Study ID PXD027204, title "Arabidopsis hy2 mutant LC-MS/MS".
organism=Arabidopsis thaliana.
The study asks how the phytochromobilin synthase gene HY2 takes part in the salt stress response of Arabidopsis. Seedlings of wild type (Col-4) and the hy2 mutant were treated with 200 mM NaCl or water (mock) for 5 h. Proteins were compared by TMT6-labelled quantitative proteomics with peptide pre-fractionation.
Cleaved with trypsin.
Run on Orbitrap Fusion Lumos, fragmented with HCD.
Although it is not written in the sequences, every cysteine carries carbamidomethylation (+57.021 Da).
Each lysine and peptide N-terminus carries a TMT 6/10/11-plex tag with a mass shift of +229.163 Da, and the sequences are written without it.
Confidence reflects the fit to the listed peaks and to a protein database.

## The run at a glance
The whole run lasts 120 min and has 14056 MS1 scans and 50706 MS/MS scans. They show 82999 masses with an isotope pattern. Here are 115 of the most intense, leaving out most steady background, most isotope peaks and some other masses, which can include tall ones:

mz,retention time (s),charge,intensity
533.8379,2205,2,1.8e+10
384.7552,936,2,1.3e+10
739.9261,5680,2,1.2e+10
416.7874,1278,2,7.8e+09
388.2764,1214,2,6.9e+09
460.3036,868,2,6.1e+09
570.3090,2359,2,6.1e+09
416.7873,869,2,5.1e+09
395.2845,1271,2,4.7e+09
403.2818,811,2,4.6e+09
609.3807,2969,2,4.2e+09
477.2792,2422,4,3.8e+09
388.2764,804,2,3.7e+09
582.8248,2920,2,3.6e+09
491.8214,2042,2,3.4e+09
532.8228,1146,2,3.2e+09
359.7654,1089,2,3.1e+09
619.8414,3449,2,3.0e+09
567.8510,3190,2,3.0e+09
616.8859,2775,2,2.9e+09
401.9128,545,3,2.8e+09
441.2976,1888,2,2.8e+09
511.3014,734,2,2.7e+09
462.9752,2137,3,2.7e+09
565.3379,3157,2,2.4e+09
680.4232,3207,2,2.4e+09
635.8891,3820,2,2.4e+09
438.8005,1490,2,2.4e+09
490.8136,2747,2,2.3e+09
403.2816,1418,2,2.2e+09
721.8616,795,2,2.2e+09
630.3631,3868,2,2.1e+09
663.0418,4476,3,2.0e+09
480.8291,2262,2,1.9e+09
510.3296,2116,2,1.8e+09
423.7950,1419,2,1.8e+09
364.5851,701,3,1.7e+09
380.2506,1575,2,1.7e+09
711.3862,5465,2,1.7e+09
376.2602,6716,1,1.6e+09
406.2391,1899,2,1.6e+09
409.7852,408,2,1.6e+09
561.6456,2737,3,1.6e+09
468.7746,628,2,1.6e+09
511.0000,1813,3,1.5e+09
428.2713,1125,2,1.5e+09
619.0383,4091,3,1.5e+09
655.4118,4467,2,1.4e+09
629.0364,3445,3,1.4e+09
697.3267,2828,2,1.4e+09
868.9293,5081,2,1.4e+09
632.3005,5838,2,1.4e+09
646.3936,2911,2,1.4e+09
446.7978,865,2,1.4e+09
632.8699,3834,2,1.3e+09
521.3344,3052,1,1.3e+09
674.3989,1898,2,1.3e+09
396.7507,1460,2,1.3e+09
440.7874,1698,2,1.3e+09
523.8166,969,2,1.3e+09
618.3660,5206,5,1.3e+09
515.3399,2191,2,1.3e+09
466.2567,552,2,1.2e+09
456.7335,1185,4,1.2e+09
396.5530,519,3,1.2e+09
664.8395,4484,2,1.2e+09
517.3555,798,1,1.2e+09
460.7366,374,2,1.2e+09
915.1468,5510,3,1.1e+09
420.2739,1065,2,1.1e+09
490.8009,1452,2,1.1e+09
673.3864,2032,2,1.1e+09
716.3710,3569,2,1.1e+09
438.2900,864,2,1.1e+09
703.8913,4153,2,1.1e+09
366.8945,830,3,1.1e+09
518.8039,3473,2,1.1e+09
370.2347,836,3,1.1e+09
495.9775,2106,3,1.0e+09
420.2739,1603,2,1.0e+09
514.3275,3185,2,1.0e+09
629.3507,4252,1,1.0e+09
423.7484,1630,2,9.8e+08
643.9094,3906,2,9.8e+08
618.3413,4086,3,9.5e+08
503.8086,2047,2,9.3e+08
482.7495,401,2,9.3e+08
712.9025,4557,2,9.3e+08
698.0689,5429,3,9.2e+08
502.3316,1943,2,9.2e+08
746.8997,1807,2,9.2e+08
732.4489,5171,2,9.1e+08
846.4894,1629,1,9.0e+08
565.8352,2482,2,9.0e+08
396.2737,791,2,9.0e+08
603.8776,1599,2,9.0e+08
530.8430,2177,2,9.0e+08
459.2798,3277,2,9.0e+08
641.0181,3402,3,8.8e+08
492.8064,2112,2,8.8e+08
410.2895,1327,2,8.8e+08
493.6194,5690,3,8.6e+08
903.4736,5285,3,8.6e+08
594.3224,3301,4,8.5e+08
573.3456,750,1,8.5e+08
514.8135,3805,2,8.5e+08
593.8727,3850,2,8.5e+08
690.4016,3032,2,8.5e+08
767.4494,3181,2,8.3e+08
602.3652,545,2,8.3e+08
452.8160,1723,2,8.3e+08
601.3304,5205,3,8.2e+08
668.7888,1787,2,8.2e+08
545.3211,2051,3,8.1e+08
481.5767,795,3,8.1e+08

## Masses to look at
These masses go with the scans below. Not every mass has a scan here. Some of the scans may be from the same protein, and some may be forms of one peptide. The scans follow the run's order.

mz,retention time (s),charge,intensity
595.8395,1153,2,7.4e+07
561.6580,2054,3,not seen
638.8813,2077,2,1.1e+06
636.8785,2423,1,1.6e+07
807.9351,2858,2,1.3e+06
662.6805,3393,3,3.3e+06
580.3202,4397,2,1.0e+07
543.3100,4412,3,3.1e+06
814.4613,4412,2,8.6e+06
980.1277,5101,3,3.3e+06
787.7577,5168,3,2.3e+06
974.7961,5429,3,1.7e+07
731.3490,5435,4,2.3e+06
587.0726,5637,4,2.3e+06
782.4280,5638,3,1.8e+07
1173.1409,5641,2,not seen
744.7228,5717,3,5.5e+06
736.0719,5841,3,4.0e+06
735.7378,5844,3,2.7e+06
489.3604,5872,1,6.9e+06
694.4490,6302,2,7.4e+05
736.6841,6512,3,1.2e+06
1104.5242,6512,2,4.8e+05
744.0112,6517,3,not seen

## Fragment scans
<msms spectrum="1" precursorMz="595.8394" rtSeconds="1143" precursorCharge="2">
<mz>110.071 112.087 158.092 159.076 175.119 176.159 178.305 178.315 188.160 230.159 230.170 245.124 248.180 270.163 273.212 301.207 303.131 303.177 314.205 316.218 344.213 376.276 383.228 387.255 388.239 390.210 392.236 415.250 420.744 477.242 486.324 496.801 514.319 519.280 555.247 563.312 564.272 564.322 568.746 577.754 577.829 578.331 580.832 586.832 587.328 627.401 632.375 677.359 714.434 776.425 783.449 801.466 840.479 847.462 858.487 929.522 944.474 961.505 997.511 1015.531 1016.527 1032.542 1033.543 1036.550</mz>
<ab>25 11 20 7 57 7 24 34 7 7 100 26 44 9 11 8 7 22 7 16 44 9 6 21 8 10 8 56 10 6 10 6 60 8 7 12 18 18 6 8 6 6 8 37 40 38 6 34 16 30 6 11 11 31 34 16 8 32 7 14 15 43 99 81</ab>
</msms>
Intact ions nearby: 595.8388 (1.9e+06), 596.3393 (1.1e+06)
Suggested sequence: NAVLSSGASR [very high]
Fragment annotation: imm(R-NH3) at 112.09 | y1-NH3 at 158.09 | internal-AS at 159.08 | y1 at 175.12 | tag ion at 230.17 | y2-NH3 at 245.12 | internal-SSGA at 303.13 | a1 at 316.22 | b1 at 344.21 | a2 at 387.26 | y4 at 390.21 | b2 at 415.25 | y5 at 477.24 | a3 at 486.32 | b3 at 514.32 | y6 at 564.27 | precursor-H2O++ at 586.83 | precursor-NH3++ at 587.33 | b4 at 627.40 | y7 at 677.36 | b5 at 714.43 | y8 at 776.43 | b6-H2O at 783.45 | b6 at 801.47 | b7-H2O at 840.48 | y9 at 847.46 | b7 at 858.49 | b8 at 929.52

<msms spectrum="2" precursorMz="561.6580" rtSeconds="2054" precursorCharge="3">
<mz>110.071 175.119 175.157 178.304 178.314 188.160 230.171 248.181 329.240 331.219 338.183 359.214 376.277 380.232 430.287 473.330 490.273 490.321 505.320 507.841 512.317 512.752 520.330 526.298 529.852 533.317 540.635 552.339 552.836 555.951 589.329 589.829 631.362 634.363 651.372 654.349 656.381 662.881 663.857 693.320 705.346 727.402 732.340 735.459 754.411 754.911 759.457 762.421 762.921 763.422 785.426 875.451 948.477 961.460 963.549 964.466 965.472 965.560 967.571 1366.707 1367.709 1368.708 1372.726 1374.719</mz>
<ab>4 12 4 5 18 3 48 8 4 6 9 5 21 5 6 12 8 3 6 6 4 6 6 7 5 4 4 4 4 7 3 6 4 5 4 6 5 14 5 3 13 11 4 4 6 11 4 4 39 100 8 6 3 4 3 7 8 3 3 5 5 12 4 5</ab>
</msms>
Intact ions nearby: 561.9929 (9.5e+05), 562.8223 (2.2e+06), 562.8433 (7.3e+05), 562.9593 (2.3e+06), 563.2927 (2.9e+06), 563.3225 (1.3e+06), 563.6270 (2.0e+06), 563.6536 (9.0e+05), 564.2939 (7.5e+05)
Suggested sequence: EGFKEEEK [high]
Fragment annotation: tag ion at 230.17 | a1 at 331.22 | b1 at 359.21 | y1 at 376.28 | y2 at 505.32 | b6++ at 589.83 | y3 at 634.36 | b7++ at 654.35 | y7++ at 662.88

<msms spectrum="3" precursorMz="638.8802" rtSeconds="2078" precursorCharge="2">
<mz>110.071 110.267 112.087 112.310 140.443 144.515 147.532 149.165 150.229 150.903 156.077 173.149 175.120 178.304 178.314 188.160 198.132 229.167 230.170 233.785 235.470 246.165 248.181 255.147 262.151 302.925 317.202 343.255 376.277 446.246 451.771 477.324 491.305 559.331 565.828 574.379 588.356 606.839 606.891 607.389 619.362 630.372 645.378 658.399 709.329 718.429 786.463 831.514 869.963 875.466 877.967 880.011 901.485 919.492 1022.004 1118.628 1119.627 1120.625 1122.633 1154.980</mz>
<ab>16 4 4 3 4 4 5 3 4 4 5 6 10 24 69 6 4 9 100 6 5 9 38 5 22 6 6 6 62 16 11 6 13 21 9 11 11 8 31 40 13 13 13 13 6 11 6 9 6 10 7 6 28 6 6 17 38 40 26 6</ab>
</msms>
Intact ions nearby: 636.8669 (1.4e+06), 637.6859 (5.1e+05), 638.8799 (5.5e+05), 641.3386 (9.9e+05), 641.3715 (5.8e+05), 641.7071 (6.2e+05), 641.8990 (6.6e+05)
Suggested sequence: SELVQDK [very high]
Fragment annotation: tag ion at 230.17 | b1 at 317.20 | y1 at 376.28 | b2 at 446.25 | y2 at 491.31 | b3 at 559.33 | y3 at 619.36 | precursor-NH3++ at 630.37 | b4 at 658.40 | y4 at 718.43 | b5 at 786.46 | y5 at 831.51 | b6 at 901.49

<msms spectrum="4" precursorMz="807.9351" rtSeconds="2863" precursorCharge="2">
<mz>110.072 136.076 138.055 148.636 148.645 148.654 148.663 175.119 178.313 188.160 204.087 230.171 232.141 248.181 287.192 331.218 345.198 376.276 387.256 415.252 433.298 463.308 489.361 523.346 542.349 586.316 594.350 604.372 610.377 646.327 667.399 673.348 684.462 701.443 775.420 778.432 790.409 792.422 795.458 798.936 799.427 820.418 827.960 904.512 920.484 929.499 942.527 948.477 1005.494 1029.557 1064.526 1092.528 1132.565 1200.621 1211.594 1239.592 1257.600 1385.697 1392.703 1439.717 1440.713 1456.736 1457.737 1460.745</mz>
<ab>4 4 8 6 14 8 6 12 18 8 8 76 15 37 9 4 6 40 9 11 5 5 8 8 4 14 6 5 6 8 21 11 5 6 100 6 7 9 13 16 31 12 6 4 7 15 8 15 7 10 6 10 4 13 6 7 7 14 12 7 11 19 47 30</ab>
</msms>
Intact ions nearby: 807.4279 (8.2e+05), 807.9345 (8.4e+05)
Suggested sequence: GQGNSFQGSFK [very high]
Fragment annotation: tag ion at 230.17 | b1 at 287.19 | y1 at 376.28 | a2 at 387.26 | b2 at 415.25 | y2 at 523.35 | b4 at 586.32 | y3 at 610.38 | y4 at 667.40 | b5 at 673.35 | y5-NH3 at 778.43 | a6 at 792.42 | y5 at 795.46 | precursor-H2O++ at 798.94 | precursor-NH3++ at 799.43 | b6 at 820.42 | a7 at 920.48 | y6 at 942.53 | b7 at 948.48 | b8 at 1005.49 | y7 at 1029.56 | b9 at 1092.53 | y9 at 1200.62 | b10 at 1239.59

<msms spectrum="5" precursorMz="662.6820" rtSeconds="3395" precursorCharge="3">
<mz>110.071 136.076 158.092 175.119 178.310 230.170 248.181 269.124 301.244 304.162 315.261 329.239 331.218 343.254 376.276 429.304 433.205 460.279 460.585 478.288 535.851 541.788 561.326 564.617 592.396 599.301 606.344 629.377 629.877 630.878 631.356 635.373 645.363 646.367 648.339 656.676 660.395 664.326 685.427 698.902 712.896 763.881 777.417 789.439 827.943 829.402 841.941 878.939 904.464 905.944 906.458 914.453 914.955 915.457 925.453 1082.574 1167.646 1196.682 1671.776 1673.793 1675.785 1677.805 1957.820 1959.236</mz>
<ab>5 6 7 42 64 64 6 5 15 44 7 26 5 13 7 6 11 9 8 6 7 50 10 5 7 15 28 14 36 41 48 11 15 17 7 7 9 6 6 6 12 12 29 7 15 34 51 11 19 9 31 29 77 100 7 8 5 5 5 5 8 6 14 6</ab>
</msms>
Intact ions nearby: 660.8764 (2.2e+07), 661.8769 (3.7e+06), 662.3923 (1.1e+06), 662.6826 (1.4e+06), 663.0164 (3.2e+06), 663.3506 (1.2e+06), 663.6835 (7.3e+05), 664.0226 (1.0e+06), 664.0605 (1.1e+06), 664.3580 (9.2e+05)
Suggested sequence: VMTVEDKYEEER [very high]
Fragment annotation: imm(Y) at 136.08 | y1-NH3 at 158.09 | y1 at 175.12 | tag ion at 230.17 | a1 at 301.24 | y2 at 304.16 | b1 at 329.24 | y3 at 433.21 | b2 at 460.28 | y6++ at 541.79 | b3 at 561.33 | y7++ at 599.30 | precursor-H2O+++ at 656.68 | b4 at 660.40 | b8++ at 712.90 | y10++ at 763.88 | b9++ at 777.42 | b5 at 789.44 | y11++ at 829.40 | b10++ at 841.94 | b6 at 904.46 | b11++ at 906.46 | y6 at 1082.57

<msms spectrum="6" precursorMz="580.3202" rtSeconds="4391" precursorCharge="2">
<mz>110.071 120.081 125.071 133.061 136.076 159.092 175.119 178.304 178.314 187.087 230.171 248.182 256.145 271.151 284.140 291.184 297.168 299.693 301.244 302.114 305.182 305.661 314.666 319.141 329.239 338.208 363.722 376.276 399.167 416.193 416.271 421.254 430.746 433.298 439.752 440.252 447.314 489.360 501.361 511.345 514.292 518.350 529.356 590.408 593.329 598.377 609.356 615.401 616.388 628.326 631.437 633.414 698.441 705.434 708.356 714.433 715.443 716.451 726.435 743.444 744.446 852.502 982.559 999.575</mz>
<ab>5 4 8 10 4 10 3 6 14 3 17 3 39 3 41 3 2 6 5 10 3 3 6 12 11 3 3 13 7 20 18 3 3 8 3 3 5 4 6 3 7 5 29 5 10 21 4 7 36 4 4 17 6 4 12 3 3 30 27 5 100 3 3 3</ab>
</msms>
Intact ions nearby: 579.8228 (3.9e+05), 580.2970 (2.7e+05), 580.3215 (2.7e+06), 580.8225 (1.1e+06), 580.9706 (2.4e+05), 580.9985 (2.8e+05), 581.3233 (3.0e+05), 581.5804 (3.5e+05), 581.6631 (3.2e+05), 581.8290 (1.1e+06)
Suggested sequence: VSLSQPWN [very high]
Fragment annotation: y1 at 133.06 | imm(W) at 159.09 | tag ion at 230.17 | internal-PW-CO at 256.15 | internal-PW at 284.14 | a1 at 301.24 | y2-NH3 at 302.11 | y2 at 319.14 | b1 at 329.24 | y3-NH3 at 399.17 | y3 at 416.19 | b2 at 416.27 | a3 at 501.36 | b3-H2O at 511.35 | b3 at 529.36 | b4-H2O at 598.38 | b4 at 616.39 | a5 at 716.45 | b5-H2O at 726.44 | b5 at 744.45

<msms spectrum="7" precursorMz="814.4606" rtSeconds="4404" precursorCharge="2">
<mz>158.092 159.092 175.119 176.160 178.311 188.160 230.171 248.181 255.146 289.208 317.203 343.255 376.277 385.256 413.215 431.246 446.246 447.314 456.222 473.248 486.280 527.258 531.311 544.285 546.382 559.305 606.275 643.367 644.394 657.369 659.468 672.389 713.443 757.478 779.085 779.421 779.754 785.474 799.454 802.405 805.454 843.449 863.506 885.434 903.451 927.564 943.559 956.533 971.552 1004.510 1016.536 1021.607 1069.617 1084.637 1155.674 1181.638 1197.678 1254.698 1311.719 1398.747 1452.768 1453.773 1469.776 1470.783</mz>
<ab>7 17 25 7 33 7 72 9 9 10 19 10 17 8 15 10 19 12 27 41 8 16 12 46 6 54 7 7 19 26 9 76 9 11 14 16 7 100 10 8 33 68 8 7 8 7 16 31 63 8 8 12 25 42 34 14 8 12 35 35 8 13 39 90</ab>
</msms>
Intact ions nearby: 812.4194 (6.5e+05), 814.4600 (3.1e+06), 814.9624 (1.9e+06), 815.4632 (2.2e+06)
Suggested sequence: SGGQLIWIAPSGGR [very high]
Fragment annotation: y1-NH3 at 158.09 | imm(W) at 159.09 | y1 at 175.12 | tag ion at 230.17 | a1 at 289.21 | b1 at 317.20 | b3 at 431.25 | y5-NH3 at 456.22 | y5 at 473.25 | y6-NH3 at 527.26 | a4 at 531.31 | y6 at 544.29 | b4 at 559.31 | a5 at 644.39 | y7 at 657.37 | b5 at 672.39 | a6 at 757.48 | b6 at 785.47 | precursor-H2O++ at 805.45 | y8 at 843.45 | a7 at 943.56 | y9 at 956.53 | b7 at 971.55 | y10 at 1069.62 | b8 at 1084.64 | b9 at 1155.67 | y11 at 1197.68 | y12 at 1254.70 | y13 at 1311.72

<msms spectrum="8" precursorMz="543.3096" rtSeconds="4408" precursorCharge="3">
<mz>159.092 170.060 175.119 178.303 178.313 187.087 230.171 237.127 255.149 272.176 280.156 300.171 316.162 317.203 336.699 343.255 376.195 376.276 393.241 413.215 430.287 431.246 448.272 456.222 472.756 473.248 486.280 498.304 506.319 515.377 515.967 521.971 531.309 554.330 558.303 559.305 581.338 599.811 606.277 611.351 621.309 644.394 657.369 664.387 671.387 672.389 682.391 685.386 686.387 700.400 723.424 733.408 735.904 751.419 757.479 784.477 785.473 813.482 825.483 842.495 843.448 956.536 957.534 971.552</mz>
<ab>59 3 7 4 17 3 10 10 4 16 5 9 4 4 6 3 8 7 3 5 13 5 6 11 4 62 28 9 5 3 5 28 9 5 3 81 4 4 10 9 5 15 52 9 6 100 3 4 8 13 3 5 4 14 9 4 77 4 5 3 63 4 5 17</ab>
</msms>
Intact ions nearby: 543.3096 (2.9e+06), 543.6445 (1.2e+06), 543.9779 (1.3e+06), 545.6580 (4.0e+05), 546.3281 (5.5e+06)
The same neutral mass as scan 7, in a different charge state and at about the same time. The peaks in common include scan 7's b5, b6, b7, y1, y5, y7, y8 and y9.
Suggested sequence: SGGQLIWIAPSGGR [very high]
Fragment annotation: imm(W) at 159.09 | y1 at 175.12 | tag ion at 230.17 | y5++ at 237.13 | internal-IW-CO at 272.18 | internal-IW at 300.17 | b1 at 317.20 | y4 at 376.20 | b3 at 431.25 | y5-NH3 at 456.22 | y5 at 473.25 | a4 at 531.31 | b4 at 559.31 | a5 at 644.39 | y7 at 657.37 | b5 at 672.39 | a6 at 757.48 | b6 at 785.47 | y8 at 843.45 | y9 at 956.54 | b7 at 971.55

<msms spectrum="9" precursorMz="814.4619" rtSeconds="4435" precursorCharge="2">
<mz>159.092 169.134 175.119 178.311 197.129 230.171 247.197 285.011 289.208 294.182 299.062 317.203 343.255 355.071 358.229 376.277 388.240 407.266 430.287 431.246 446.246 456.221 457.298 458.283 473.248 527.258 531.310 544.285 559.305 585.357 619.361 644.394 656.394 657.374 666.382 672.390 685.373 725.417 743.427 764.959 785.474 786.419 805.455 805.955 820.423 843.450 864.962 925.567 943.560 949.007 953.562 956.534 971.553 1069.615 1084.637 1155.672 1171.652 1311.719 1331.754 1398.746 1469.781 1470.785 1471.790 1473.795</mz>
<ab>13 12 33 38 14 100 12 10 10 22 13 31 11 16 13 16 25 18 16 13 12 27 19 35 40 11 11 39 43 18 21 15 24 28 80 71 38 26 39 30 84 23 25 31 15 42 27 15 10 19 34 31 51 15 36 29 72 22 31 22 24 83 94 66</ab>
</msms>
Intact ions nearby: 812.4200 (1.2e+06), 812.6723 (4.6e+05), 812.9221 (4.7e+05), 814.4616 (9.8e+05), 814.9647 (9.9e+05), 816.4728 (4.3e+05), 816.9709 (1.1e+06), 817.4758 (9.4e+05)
The same neutral mass as scan 8, at another charge and at about the same time. The peaks in common include that scan's b5, b6, b7, y1, y5, y7, y8 and y9.
Suggested sequence: SGGQLIWIAPSGGR [very high]
Fragment annotation: imm(W) at 159.09 | y1 at 175.12 | tag ion at 230.17 | a1 at 289.21 | b1 at 317.20 | b3 at 431.25 | y5-NH3 at 456.22 | y5 at 473.25 | y6-NH3 at 527.26 | a4 at 531.31 | y6 at 544.29 | b4 at 559.31 | a5 at 644.39 | y7 at 657.37 | b5 at 672.39 | b6 at 785.47 | precursor-H2O++ at 805.46 | precursor-NH3++ at 805.96 | y8 at 843.45 | a7 at 943.56 | y9 at 956.53 | b7 at 971.55 | y10 at 1069.62 | b8 at 1084.64 | b9 at 1155.67 | y13 at 1311.72

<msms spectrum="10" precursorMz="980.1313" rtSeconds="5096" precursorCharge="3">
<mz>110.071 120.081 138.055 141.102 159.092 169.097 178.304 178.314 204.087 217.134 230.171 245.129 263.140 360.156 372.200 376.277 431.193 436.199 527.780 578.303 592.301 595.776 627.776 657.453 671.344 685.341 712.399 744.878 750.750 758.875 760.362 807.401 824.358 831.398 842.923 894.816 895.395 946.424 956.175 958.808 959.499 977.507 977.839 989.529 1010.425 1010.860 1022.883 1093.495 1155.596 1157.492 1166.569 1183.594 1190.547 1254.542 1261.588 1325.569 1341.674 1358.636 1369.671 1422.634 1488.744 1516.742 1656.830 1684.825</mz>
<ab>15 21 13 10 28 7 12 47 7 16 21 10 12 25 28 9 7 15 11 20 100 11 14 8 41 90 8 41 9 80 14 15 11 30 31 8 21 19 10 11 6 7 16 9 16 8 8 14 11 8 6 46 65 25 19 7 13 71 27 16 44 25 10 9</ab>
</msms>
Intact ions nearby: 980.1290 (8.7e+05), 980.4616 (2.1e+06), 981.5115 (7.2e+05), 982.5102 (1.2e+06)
Suggested sequence: DRPNPSTGEWFPAPFDASSVDNM[+15.9949]R [very high]
Fragment annotation: imm(F) at 120.08 | internal-PA-CO at 141.10 | imm(W) at 159.09 | internal-PA at 169.10 | internal-FP-CO at 217.13 | tag ion at 230.17 | internal-FP at 245.13 | internal-PFD at 360.16 | y3-CH4SO at 372.20 | internal-APFD at 431.19 | y3 at 436.20 | b8++ at 527.78 | b9++ at 592.30 | y11-CH4SO++ at 595.78 | y11++ at 627.78 | b10++ at 685.34 | b4 at 712.40 | b11++ at 758.88 | y7-CH4SO at 760.36 | b12++ at 807.40 | y7 at 824.36 | y8-CH4SO at 831.40 | b13++ at 842.92 | y8 at 895.40 | y9-CH4SO at 946.42 | y9 at 1010.43 | y10-CH4SO at 1093.50 | a9 at 1155.60 | y10 at 1157.49 | b9-NH3 at 1166.57 | b9 at 1183.59 | y11-CH4SO at 1190.55 | y11 at 1254.54 | y12-CH4SO at 1261.59 | a10 at 1341.67 | y13-CH4SO at 1358.64 | b10 at 1369.67 | y13 at 1422.63 | a11 at 1488.74 | b11 at 1516.74 | a13 at 1656.83 | b13 at 1684.83

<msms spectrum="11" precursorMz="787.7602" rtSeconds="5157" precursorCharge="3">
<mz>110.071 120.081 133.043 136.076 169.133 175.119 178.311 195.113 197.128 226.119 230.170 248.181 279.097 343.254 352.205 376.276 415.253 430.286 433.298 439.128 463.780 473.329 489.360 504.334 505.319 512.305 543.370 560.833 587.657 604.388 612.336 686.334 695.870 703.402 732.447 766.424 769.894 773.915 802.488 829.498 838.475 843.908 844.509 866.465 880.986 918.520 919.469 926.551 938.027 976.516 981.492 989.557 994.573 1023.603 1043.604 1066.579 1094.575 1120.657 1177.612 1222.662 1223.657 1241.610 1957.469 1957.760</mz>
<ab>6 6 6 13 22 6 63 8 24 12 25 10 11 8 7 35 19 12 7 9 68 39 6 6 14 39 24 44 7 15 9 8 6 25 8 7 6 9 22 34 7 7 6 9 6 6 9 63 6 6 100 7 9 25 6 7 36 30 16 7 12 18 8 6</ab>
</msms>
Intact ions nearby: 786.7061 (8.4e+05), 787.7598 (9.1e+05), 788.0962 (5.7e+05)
Suggested sequence: SLLCYDIM[+15.9949]PPPPQVEK [very high]
Fragment annotation: imm(C(cam)) at 133.04 | imm(Y) at 136.08 | internal-PP at 195.11 | internal-PQ at 226.12 | tag ion at 230.17 | internal-YD at 279.10 | y1 at 376.28 | y5++ at 415.25 | b2 at 430.29 | internal-CYD at 439.13 | y6++ at 463.78 | y2 at 505.32 | y7++ at 512.31 | b3 at 543.37 | y8++ at 560.83 | y3 at 604.39 | b4 at 703.40 | y4 at 732.45 | precursor-CH4SO+++ at 766.42 | y5 at 829.50 | a5 at 838.48 | b5 at 866.47 | y6 at 926.55 | b6 at 981.49 | y7 at 1023.60 | a7 at 1066.58 | b7 at 1094.58 | y8 at 1120.66 | b8-CH4SO at 1177.61 | b8 at 1241.61

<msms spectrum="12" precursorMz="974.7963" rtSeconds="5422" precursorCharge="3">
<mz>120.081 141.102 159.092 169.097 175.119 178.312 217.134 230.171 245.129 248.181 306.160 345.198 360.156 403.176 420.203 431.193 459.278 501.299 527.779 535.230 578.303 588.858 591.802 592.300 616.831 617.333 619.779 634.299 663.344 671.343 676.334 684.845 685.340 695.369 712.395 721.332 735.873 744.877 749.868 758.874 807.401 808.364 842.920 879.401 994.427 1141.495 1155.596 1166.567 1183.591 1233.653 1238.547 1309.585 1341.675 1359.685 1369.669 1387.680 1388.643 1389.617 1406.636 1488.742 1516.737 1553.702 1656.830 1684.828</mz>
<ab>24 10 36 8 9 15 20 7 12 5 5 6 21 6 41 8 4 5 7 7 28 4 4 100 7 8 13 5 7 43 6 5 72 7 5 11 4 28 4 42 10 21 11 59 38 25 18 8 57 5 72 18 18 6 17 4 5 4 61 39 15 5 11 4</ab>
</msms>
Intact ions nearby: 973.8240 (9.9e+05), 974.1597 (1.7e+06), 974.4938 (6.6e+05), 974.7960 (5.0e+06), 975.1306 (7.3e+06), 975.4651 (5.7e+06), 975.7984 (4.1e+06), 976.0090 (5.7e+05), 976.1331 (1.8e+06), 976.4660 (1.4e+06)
Compared with scan 10, the neutral mass is about 16.01 Da lighter. Recurring here: that scan's b9++, b10, b10++, b11, b11++, b12++, b13 and b13++. Shifted by that mass: that scan's y3 to 420.20, y7 to 808.36, y8 to 879.40, y9 to 994.43, y10 to 1141.50.
Suggested sequence: DRPNPSTGEWFPAPFDASSVDNMR [very high]
Fragment annotation: imm(F) at 120.08 | internal-PA-CO at 141.10 | imm(W) at 159.09 | internal-PA at 169.10 | y1 at 175.12 | internal-FP-CO at 217.13 | tag ion at 230.17 | internal-FP at 245.13 | y2 at 306.16 | b1 at 345.20 | internal-PFD at 360.16 | y3-NH3 at 403.18 | y3 at 420.20 | internal-APFD at 431.19 | b2 at 501.30 | b8++ at 527.78 | y4 at 535.23 | b9++ at 592.30 | y11++ at 619.78 | y5 at 634.30 | b10-H2O++ at 676.33 | b10++ at 685.34 | b4-NH3 at 695.37 | b4 at 712.40 | y6 at 721.33 | b11-H2O++ at 749.87 | b11++ at 758.87 | b12++ at 807.40 | y7 at 808.36 | b13++ at 842.92 | y8 at 879.40 | y9 at 994.43 | y10 at 1141.50 | a9 at 1155.60 | b9-NH3 at 1166.57 | b9 at 1183.59 | y11 at 1238.55 | y12 at 1309.59 | a10 at 1341.68 | b10 at 1369.67 | y13-NH3 at 1389.62 | y13 at 1406.64 | a11 at 1488.74 | b11 at 1516.74 | y14 at 1553.70 | a13 at 1656.83 | b13 at 1684.83

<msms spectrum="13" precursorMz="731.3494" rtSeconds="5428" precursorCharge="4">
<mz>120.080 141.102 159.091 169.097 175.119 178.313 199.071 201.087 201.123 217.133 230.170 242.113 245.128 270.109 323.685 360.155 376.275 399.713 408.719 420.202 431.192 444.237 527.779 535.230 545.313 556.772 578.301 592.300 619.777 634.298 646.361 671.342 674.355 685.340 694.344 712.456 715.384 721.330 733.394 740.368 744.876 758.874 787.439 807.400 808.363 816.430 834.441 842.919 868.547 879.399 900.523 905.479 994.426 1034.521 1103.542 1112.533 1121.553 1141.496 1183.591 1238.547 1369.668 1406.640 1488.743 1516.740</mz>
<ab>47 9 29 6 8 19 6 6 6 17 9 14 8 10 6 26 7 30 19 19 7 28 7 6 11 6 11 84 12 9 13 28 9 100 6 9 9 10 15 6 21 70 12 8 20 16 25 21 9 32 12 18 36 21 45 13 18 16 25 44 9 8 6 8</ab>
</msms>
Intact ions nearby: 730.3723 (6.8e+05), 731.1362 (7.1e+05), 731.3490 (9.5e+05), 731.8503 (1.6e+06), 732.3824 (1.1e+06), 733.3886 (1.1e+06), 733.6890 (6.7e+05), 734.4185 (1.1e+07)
Same neutral mass as scan 12, in a different charge state and at about the same time. Recurring here: that scan's y6, y7, y8, y9, y10, y11, y11++ and y13.
Suggested sequence: DRPNPSTGEWFPAPFDASSVDNMR [very high]
Fragment annotation: imm(F) at 120.08 | internal-PA-CO at 141.10 | imm(W) at 159.09 | internal-PA at 169.10 | y1 at 175.12 | internal-FP-CO at 217.13 | tag ion at 230.17 | internal-FP at 245.13 | internal-PFD at 360.16 | y3 at 420.20 | internal-APFD at 431.19 | b8++ at 527.78 | y4 at 535.23 | b9++ at 592.30 | y11++ at 619.78 | y5 at 634.30 | b10++ at 685.34 | y6 at 721.33 | b11++ at 758.87 | b12++ at 807.40 | y7 at 808.36 | b13++ at 842.92 | y8 at 879.40 | y9 at 994.43 | y10 at 1141.50 | b9 at 1183.59 | y11 at 1238.55 | b10 at 1369.67 | y13 at 1406.64 | a11 at 1488.74 | b11 at 1516.74

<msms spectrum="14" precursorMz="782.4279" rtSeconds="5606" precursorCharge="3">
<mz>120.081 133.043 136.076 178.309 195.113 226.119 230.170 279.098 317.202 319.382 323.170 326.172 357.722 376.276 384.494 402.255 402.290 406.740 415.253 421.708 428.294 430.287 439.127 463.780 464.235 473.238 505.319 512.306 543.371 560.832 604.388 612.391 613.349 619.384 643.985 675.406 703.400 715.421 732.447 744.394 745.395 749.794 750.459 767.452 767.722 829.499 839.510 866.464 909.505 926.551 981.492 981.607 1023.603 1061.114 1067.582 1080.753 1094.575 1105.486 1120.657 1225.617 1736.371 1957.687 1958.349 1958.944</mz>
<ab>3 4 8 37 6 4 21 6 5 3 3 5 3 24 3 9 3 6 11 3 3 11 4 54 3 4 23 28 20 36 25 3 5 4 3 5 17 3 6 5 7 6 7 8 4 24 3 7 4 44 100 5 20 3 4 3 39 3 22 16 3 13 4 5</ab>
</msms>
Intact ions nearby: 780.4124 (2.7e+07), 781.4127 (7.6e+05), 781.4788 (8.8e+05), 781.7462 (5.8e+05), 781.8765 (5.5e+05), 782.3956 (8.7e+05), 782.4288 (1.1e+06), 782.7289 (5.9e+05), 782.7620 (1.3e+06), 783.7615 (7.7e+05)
Compared with scan 11, the neutral mass is about 16.00 Da lighter. Recurring here: scan 11's y5, y5++, y6, y6++, y7, y7++, y8 and y8++. Shifted by that mass: that scan's b8 to 1225.62.
Suggested sequence: SLLCYDIMPPPPQVEK [very high]
Fragment annotation: imm(C(cam)) at 133.04 | imm(Y) at 136.08 | internal-PP at 195.11 | internal-PQ at 226.12 | tag ion at 230.17 | internal-YD at 279.10 | b1 at 317.20 | internal-PPQ at 323.17 | y4-H2O++ at 357.72 | y1 at 376.28 | a2 at 402.29 | y5-NH3++ at 406.74 | y5++ at 415.25 | b2 at 430.29 | internal-CYD at 439.13 | y6++ at 463.78 | y2 at 505.32 | y7++ at 512.31 | b3 at 543.37 | y8++ at 560.83 | y3 at 604.39 | a4 at 675.41 | b4 at 703.40 | y4-NH3 at 715.42 | y4 at 732.45 | y5 at 829.50 | b5 at 866.46 | y6 at 926.55 | b6 at 981.49 | y7 at 1023.60 | b7 at 1094.58 | y8 at 1120.66 | b8 at 1225.62

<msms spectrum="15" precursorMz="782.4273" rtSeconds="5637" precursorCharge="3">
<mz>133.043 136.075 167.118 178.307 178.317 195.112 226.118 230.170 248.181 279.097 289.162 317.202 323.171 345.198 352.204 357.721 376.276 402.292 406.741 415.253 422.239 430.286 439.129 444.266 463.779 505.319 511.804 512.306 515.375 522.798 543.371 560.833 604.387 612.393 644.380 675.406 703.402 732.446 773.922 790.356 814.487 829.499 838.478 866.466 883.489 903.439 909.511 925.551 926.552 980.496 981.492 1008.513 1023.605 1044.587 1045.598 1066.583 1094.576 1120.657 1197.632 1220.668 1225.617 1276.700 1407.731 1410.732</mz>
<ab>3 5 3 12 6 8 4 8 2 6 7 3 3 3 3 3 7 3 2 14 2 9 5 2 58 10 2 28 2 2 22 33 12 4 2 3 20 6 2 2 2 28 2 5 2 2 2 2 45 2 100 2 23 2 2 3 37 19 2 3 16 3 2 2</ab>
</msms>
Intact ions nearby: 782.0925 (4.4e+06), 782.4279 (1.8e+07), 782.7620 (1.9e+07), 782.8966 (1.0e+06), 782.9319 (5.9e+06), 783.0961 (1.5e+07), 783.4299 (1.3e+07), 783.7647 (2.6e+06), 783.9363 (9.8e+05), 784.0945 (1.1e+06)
The same precursor as scan 14. The peaks in common include that scan's y5, y5++, y6, y6++, y7, y7++, y8 and y8++.
Suggested sequence: SLLCYDIMPPPPQVEK [very high]
Fragment annotation: imm(C(cam)) at 133.04 | imm(Y) at 136.08 | internal-PP-CO at 167.12 | internal-PP at 195.11 | internal-PQ at 226.12 | tag ion at 230.17 | internal-YD at 279.10 | b1 at 317.20 | internal-PPQ at 323.17 | y4-H2O++ at 357.72 | y1 at 376.28 | a2 at 402.29 | y5-NH3++ at 406.74 | y5++ at 415.25 | internal-PPQV at 422.24 | b2 at 430.29 | internal-CYD at 439.13 | y6++ at 463.78 | y2 at 505.32 | y7++ at 512.31 | a3 at 515.38 | b3 at 543.37 | y8++ at 560.83 | y3 at 604.39 | a4 at 675.41 | b4 at 703.40 | y4 at 732.45 | y5 at 829.50 | b5 at 866.47 | y6 at 926.55 | b6 at 981.49 | y7 at 1023.61 | a7 at 1066.58 | b7 at 1094.58 | y8 at 1120.66 | b8 at 1225.62

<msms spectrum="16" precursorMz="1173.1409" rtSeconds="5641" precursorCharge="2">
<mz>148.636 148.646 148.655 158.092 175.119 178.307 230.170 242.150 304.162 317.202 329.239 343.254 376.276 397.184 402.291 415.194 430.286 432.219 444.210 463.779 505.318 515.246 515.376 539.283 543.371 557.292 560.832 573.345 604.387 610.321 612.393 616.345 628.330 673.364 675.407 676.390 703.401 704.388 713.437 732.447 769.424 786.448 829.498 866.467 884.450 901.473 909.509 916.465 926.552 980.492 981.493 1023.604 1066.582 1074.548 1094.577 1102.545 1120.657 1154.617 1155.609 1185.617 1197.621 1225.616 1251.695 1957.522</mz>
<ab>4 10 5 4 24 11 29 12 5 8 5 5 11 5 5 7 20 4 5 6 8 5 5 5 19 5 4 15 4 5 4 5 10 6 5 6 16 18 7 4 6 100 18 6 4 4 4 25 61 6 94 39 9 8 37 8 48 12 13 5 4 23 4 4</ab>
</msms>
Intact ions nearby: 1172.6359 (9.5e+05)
Same neutral mass as scan 14, in a different charge state. The peaks in common include scan 14's y2, y3, y4, y5, y6, y7, y8 and y8++.
Suggested sequence: SLLCYDIMPPPPQVEK [very high]
Fragment annotation: tag ion at 230.17 | b1 at 317.20 | y1 at 376.28 | a2 at 402.29 | b2 at 430.29 | y2 at 505.32 | a3 at 515.38 | b3 at 543.37 | y8++ at 560.83 | y3 at 604.39 | internal-PPPPQV at 616.35 | a4 at 675.41 | b4 at 703.40 | y4 at 732.45 | y5 at 829.50 | b5 at 866.47 | y6 at 926.55 | b6 at 981.49 | y7 at 1023.60 | a7 at 1066.58 | b7 at 1094.58 | y8 at 1120.66 | a8 at 1197.62 | b8 at 1225.62 | y9 at 1251.70

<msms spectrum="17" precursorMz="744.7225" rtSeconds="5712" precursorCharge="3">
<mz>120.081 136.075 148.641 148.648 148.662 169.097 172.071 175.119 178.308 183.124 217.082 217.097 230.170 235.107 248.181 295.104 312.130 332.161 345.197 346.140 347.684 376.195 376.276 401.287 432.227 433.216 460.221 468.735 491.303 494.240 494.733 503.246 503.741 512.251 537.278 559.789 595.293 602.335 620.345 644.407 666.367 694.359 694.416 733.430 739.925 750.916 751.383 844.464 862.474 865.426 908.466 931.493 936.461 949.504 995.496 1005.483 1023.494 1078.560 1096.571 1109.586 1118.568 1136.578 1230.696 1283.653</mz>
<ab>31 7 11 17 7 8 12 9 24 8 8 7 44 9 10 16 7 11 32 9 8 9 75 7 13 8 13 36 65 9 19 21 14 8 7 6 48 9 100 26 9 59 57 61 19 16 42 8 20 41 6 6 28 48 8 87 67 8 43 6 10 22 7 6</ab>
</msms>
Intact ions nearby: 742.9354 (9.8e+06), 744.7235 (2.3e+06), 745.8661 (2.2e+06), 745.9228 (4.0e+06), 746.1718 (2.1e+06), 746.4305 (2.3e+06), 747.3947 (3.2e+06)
Suggested sequence: N[+0.9840]SYVGNASIFSELEDK [very high]
Fragment annotation: imm(F) at 120.08 | imm(Y) at 136.08 | internal-GN at 172.07 | internal-SE at 217.08 | internal-FS-H2O at 217.10 | tag ion at 230.17 | internal-FS at 235.11 | b1 at 345.20 | y1 at 376.28 | b2 at 432.23 | y2 at 491.30 | b3 at 595.29 | y3-H2O at 602.34 | y3 at 620.35 | a4 at 666.37 | b4 at 694.36 | y4 at 733.43 | b5 at 751.38 | y5-H2O at 844.46 | y5 at 862.47 | b6 at 865.43 | a7 at 908.47 | y6-H2O at 931.49 | b7 at 936.46 | y6 at 949.50 | a8 at 995.50 | b8-H2O at 1005.48 | b8 at 1023.49 | y7-H2O at 1078.56 | y7 at 1096.57 | b9-H2O at 1118.57 | b9 at 1136.58 | b10 at 1283.65

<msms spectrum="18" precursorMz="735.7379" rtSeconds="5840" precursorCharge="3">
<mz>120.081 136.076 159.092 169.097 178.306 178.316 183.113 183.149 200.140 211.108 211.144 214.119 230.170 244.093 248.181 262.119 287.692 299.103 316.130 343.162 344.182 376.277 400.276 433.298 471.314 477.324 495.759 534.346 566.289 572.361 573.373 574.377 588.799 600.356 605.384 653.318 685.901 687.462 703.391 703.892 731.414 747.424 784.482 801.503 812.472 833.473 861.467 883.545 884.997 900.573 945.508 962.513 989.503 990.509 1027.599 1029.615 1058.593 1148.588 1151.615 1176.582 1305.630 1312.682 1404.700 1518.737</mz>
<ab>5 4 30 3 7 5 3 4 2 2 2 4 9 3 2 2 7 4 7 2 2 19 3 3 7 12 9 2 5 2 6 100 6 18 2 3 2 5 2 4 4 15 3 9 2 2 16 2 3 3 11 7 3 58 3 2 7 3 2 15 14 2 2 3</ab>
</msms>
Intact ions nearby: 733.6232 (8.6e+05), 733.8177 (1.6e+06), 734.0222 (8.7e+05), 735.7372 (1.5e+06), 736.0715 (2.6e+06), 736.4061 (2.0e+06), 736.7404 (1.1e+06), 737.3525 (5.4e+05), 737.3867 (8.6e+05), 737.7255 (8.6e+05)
Suggested sequence: GLAEFNEWEVNIPTK [very high]
Fragment annotation: imm(F) at 120.08 | imm(W) at 159.09 | internal-IP-CO at 183.15 | internal-IP at 211.14 | internal-VN at 214.12 | tag ion at 230.17 | internal-NE at 244.09 | internal-FN at 262.12 | y3++ at 287.69 | internal-EW at 316.13 | internal-EVN at 343.16 | y1 at 376.28 | b2 at 400.28 | b3 at 471.31 | y2 at 477.32 | a4 at 572.36 | y3 at 574.38 | b4 at 600.36 | y4 at 687.46 | b5 at 747.42 | y5-NH3 at 784.48 | y5 at 801.50 | a6 at 833.47 | b6 at 861.47 | y6-NH3 at 883.55 | y6 at 900.57 | a7 at 962.51 | b7 at 990.51 | y7 at 1029.62 | a8 at 1148.59 | b8 at 1176.58 | b9 at 1305.63 | b10 at 1404.70 | b11 at 1518.74

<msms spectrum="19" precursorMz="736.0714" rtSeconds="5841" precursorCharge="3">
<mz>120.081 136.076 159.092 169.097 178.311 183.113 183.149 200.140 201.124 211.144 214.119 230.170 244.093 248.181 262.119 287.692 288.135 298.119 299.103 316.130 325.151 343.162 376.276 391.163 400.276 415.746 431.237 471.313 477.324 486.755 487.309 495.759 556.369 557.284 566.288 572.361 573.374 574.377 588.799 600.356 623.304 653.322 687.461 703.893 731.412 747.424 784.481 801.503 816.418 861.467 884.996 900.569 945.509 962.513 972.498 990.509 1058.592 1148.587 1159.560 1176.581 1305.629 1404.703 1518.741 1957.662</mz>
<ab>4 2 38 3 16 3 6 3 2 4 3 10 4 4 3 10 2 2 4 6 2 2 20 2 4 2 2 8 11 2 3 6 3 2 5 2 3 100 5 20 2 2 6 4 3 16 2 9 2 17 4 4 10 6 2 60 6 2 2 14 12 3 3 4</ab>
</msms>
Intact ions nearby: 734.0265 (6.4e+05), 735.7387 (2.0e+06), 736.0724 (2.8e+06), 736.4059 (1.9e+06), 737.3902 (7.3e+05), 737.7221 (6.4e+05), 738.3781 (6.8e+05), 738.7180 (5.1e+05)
Suggested sequence: GLAEFNEWEVNIPTK as its M+1 isotope [very high]
Fragment annotation: imm(F) at 120.08 | imm(W) at 159.09 | internal-IP-CO at 183.15 | internal-IP at 211.14 | internal-VN at 214.12 | tag ion at 230.17 | internal-NE at 244.09 | internal-FN at 262.12 | y3++ at 287.69 | internal-EW-CO at 288.14 | internal-EW-H2O at 298.12 | internal-EW at 316.13 | internal-EVN-H2O at 325.15 | internal-EVN at 343.16 | y1 at 376.28 | internal-EFN at 391.16 | b2 at 400.28 | b3 at 471.31 | y2 at 477.32 | y3-H2O at 556.37 | a4 at 572.36 | y3 at 574.38 | b4 at 600.36 | y4 at 687.46 | b5 at 747.42 | y5-NH3 at 784.48 | y5 at 801.50 | b6 at 861.47 | y6 at 900.57 | a7 at 962.51 | b7-H2O at 972.50 | b7 at 990.51 | a8 at 1148.59 | b8-NH3 at 1159.56 | b8 at 1176.58 | b9 at 1305.63 | b10 at 1404.70 | b11 at 1518.74

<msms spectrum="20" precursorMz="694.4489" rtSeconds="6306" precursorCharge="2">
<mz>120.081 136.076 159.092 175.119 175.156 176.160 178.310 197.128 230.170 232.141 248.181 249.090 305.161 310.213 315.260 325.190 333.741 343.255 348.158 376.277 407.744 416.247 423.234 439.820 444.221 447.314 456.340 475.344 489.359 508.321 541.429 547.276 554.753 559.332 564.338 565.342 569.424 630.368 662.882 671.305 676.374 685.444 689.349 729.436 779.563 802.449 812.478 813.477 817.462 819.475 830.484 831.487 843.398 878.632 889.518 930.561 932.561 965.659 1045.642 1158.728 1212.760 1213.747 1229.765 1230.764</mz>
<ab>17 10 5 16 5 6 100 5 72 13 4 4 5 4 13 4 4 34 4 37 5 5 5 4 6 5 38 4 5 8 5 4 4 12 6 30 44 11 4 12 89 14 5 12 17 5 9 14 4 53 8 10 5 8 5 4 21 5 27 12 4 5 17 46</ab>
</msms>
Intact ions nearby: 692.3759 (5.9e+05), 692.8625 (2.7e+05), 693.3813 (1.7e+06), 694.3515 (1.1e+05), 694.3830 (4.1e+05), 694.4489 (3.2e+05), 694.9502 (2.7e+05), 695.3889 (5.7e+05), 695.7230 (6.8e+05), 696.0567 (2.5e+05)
Suggested sequence: LLLPLVSTFR [very high]
Fragment annotation: imm(F) at 120.08 | y1 at 175.12 | tag ion at 230.17 | y2-NH3 at 305.16 | internal-PLV at 310.21 | a1 at 315.26 | b1 at 343.26 | y3 at 423.23 | b2 at 456.34 | a3 at 541.43 | b3 at 569.42 | precursor-H2O++ at 685.44 | b5 at 779.56 | y7-NH3 at 802.45 | y7 at 819.48 | b6 at 878.63 | y8 at 932.56 | b7 at 965.66 | y9 at 1045.64

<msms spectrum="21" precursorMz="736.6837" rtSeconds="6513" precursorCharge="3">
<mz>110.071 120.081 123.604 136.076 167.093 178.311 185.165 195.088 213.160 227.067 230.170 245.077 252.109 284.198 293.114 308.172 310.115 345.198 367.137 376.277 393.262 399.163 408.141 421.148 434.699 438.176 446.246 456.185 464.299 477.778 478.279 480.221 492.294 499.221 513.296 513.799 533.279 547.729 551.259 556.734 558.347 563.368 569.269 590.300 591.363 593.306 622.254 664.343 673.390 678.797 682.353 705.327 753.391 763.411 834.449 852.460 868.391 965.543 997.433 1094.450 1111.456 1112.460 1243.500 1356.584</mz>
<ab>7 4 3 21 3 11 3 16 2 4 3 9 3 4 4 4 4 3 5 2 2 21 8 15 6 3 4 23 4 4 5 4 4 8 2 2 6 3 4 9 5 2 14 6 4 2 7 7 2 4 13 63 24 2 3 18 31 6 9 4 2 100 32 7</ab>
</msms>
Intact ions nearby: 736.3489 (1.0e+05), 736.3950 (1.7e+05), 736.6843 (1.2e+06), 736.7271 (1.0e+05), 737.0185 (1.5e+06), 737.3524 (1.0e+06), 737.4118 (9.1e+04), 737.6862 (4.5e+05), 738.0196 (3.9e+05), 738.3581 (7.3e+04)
Suggested sequence: DTSGDYEDMLVALLGHGDA [very high]
Fragment annotation: imm(H) at 110.07 | imm(Y) at 136.08 | internal-GH-CO at 167.09 | internal-LV-CO at 185.17 | internal-GH at 195.09 | internal-LV at 213.16 | internal-ED-H2O at 227.07 | tag ion at 230.17 | internal-ED at 245.08 | internal-GHG at 252.11 | internal-LVA at 284.20 | internal-YE at 293.11 | internal-LGH at 308.17 | internal-HGD at 310.12 | b1 at 345.20 | internal-GHGD at 367.14 | y4 at 399.16 | internal-DYE at 408.14 | y5-H2O at 438.18 | b2 at 446.25 | y5 at 456.19 | b3 at 533.28 | y6-H2O at 551.26 | y6 at 569.27 | b4 at 590.30 | y7-H2O at 664.34 | y7 at 682.35 | b5 at 705.33 | y8 at 753.39 | y9-H2O at 834.45 | y9 at 852.46 | b6 at 868.39 | y10 at 965.54 | b7 at 997.43 | b8-H2O at 1094.45 | b8 at 1112.46 | b9 at 1243.50 | b10 at 1356.58

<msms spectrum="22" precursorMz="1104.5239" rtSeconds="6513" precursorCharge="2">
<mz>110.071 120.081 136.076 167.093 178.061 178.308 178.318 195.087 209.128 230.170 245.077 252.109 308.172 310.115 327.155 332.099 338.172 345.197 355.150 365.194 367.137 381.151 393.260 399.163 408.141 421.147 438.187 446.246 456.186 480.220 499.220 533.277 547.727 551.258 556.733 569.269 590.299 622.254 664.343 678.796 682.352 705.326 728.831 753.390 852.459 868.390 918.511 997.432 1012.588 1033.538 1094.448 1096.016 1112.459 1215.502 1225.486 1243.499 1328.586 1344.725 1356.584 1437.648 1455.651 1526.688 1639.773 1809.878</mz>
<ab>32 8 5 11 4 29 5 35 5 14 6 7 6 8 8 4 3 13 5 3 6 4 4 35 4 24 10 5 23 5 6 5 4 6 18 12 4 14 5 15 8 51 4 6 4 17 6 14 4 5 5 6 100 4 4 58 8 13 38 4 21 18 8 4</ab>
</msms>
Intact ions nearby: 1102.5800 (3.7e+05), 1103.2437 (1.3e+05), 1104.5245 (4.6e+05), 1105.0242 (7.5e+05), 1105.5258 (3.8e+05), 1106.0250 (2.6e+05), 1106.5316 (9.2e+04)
The same neutral mass as scan 21, in a different charge state and at about the same time. Shared peaks include scan 21's b9, b10, y4, y5, y6, y7, y8 and y9.
Suggested sequence: DTSGDYEDMLVALLGHGDA [very high]
Fragment annotation: imm(H) at 110.07 | imm(Y) at 136.08 | internal-GH-CO at 167.09 | internal-GH at 195.09 | tag ion at 230.17 | internal-ED at 245.08 | internal-GHG at 252.11 | internal-LGH at 308.17 | internal-HGD at 310.12 | b1 at 345.20 | internal-LGHG at 365.19 | internal-GHGD at 367.14 | y4-H2O at 381.15 | y4 at 399.16 | internal-DYE at 408.14 | b2 at 446.25 | y5 at 456.19 | b3 at 533.28 | y6-H2O at 551.26 | y6 at 569.27 | b4 at 590.30 | y7-H2O at 664.34 | y7 at 682.35 | b5 at 705.33 | y8 at 753.39 | y9 at 852.46 | b6 at 868.39 | b7 at 997.43 | b8-H2O at 1094.45 | precursor-NH3++ at 1096.02 | b8 at 1112.46 | a9 at 1215.50 | b9-H2O at 1225.49 | b9 at 1243.50 | a10 at 1328.59 | b10 at 1356.58 | b11-H2O at 1437.65 | b11 at 1455.65 | b12 at 1526.69 | b13 at 1639.77 | b15 at 1809.88

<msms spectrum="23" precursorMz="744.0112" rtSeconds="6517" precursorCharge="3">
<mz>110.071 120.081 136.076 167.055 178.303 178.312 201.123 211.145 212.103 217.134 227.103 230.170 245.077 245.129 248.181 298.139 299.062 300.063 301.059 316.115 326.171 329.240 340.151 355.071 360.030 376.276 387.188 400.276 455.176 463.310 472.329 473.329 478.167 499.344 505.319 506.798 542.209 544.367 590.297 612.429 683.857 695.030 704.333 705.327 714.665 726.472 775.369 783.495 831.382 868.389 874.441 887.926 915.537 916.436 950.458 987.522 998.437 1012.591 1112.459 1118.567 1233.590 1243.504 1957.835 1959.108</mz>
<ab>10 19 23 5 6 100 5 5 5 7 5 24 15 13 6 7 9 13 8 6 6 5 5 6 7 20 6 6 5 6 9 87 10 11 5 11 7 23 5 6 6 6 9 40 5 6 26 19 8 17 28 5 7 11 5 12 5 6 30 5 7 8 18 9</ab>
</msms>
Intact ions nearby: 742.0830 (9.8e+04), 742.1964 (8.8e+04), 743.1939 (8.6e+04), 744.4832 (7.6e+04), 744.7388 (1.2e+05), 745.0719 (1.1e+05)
Relative to scan 22, this peptide measures about 21.98 Da heavier. Shared peaks include that scan's b4, b5, b6, b8 and b9. Moved by the same mass: that scan's y5 to 478.17, y7 to 704.33, y8 to 775.37, y9 to 874.44.
Suggested sequence: DTSGDYEDMLVALLGHGDA + a sodium ion in place of a proton (+21.982 Da) (site open) [high]
Fragment annotation: imm(H) at 110.07 | imm(Y) at 136.08 | tag ion at 230.17 | y5 at 478.17 | b4 at 590.30 | y7 at 704.33 | b5 at 705.33 | y8 at 775.37 | b6 at 868.39 | y9 at 874.44 | y10 at 987.52 | b8 at 1112.46 | y11 at 1118.57 | y12 at 1233.59 | b9 at 1243.50

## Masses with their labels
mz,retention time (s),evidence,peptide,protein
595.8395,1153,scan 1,NAVLSSGASR,ATS1
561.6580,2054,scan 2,EGFKEEEK,SEOA
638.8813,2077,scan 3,SELVQDK,ATS1
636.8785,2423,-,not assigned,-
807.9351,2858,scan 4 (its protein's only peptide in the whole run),GQGNSFQGSFK,MORF4 (rests on one peptide)
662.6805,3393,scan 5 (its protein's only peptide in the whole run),VMTVEDKYEEER,NOC3 (rests on one peptide)
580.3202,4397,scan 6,VSLSQPWN,ATS1
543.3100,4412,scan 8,SGGQLIWIAPSGGR,ATS1
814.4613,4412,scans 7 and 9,SGGQLIWIAPSGGR,ATS1
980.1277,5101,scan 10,DRPNPSTGEWFPAPFDASSVDNM[+15.9949]R,ATS1
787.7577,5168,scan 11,SLLCYDIM[+15.9949]PPPPQVEK,ATS1
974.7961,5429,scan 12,DRPNPSTGEWFPAPFDASSVDNMR,ATS1
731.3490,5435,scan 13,DRPNPSTGEWFPAPFDASSVDNMR,ATS1
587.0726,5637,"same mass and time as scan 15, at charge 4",SLLCYDIMPPPPQVEK,ATS1
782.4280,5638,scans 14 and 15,SLLCYDIMPPPPQVEK,ATS1
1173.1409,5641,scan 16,SLLCYDIMPPPPQVEK,ATS1
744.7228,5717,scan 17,N[+0.9840]SYVGNASIFSELEDK,ATS1
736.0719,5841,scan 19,GLAEFNEWEVNIPTK as its M+1 isotope,SEOA
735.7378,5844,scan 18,GLAEFNEWEVNIPTK,SEOA
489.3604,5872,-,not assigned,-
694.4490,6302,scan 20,LLLPLVSTFR,ANN2
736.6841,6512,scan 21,DTSGDYEDMLVALLGHGDA,ANN2
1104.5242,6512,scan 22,DTSGDYEDMLVALLGHGDA,ANN2
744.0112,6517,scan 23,"DTSGDYEDMLVALLGHGDA plus a sodium ion in place of a proton (+21.982 Da), site not determined",ANN2

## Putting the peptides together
- Scans 1, 3, 6, 7, 8, 9, 10, 11, 12, 13, 14, 15, 16 and 17: 7 peptides of Glycerol-3-phosphate acyltransferase, chloroplastic (ATS1, Q43307). These scans cover residues 65-71, 137-146, 201-216, 312-349, 365-380 and 452-459 of its 459 residues.
- Scans 2, 18 and 19: 2 peptides of Protein SIEVE ELEMENT OCCLUSION A (SEOA, Q93XX2). These scans cover residues 705-712 and 753-767 of its 822 residues.
- Scans 20, 21, 22 and 23: 2 peptides of Annexin D2 (ANN2, Q9XEE2). These scans cover residues 148-157 and 299-317 of its 317 residues.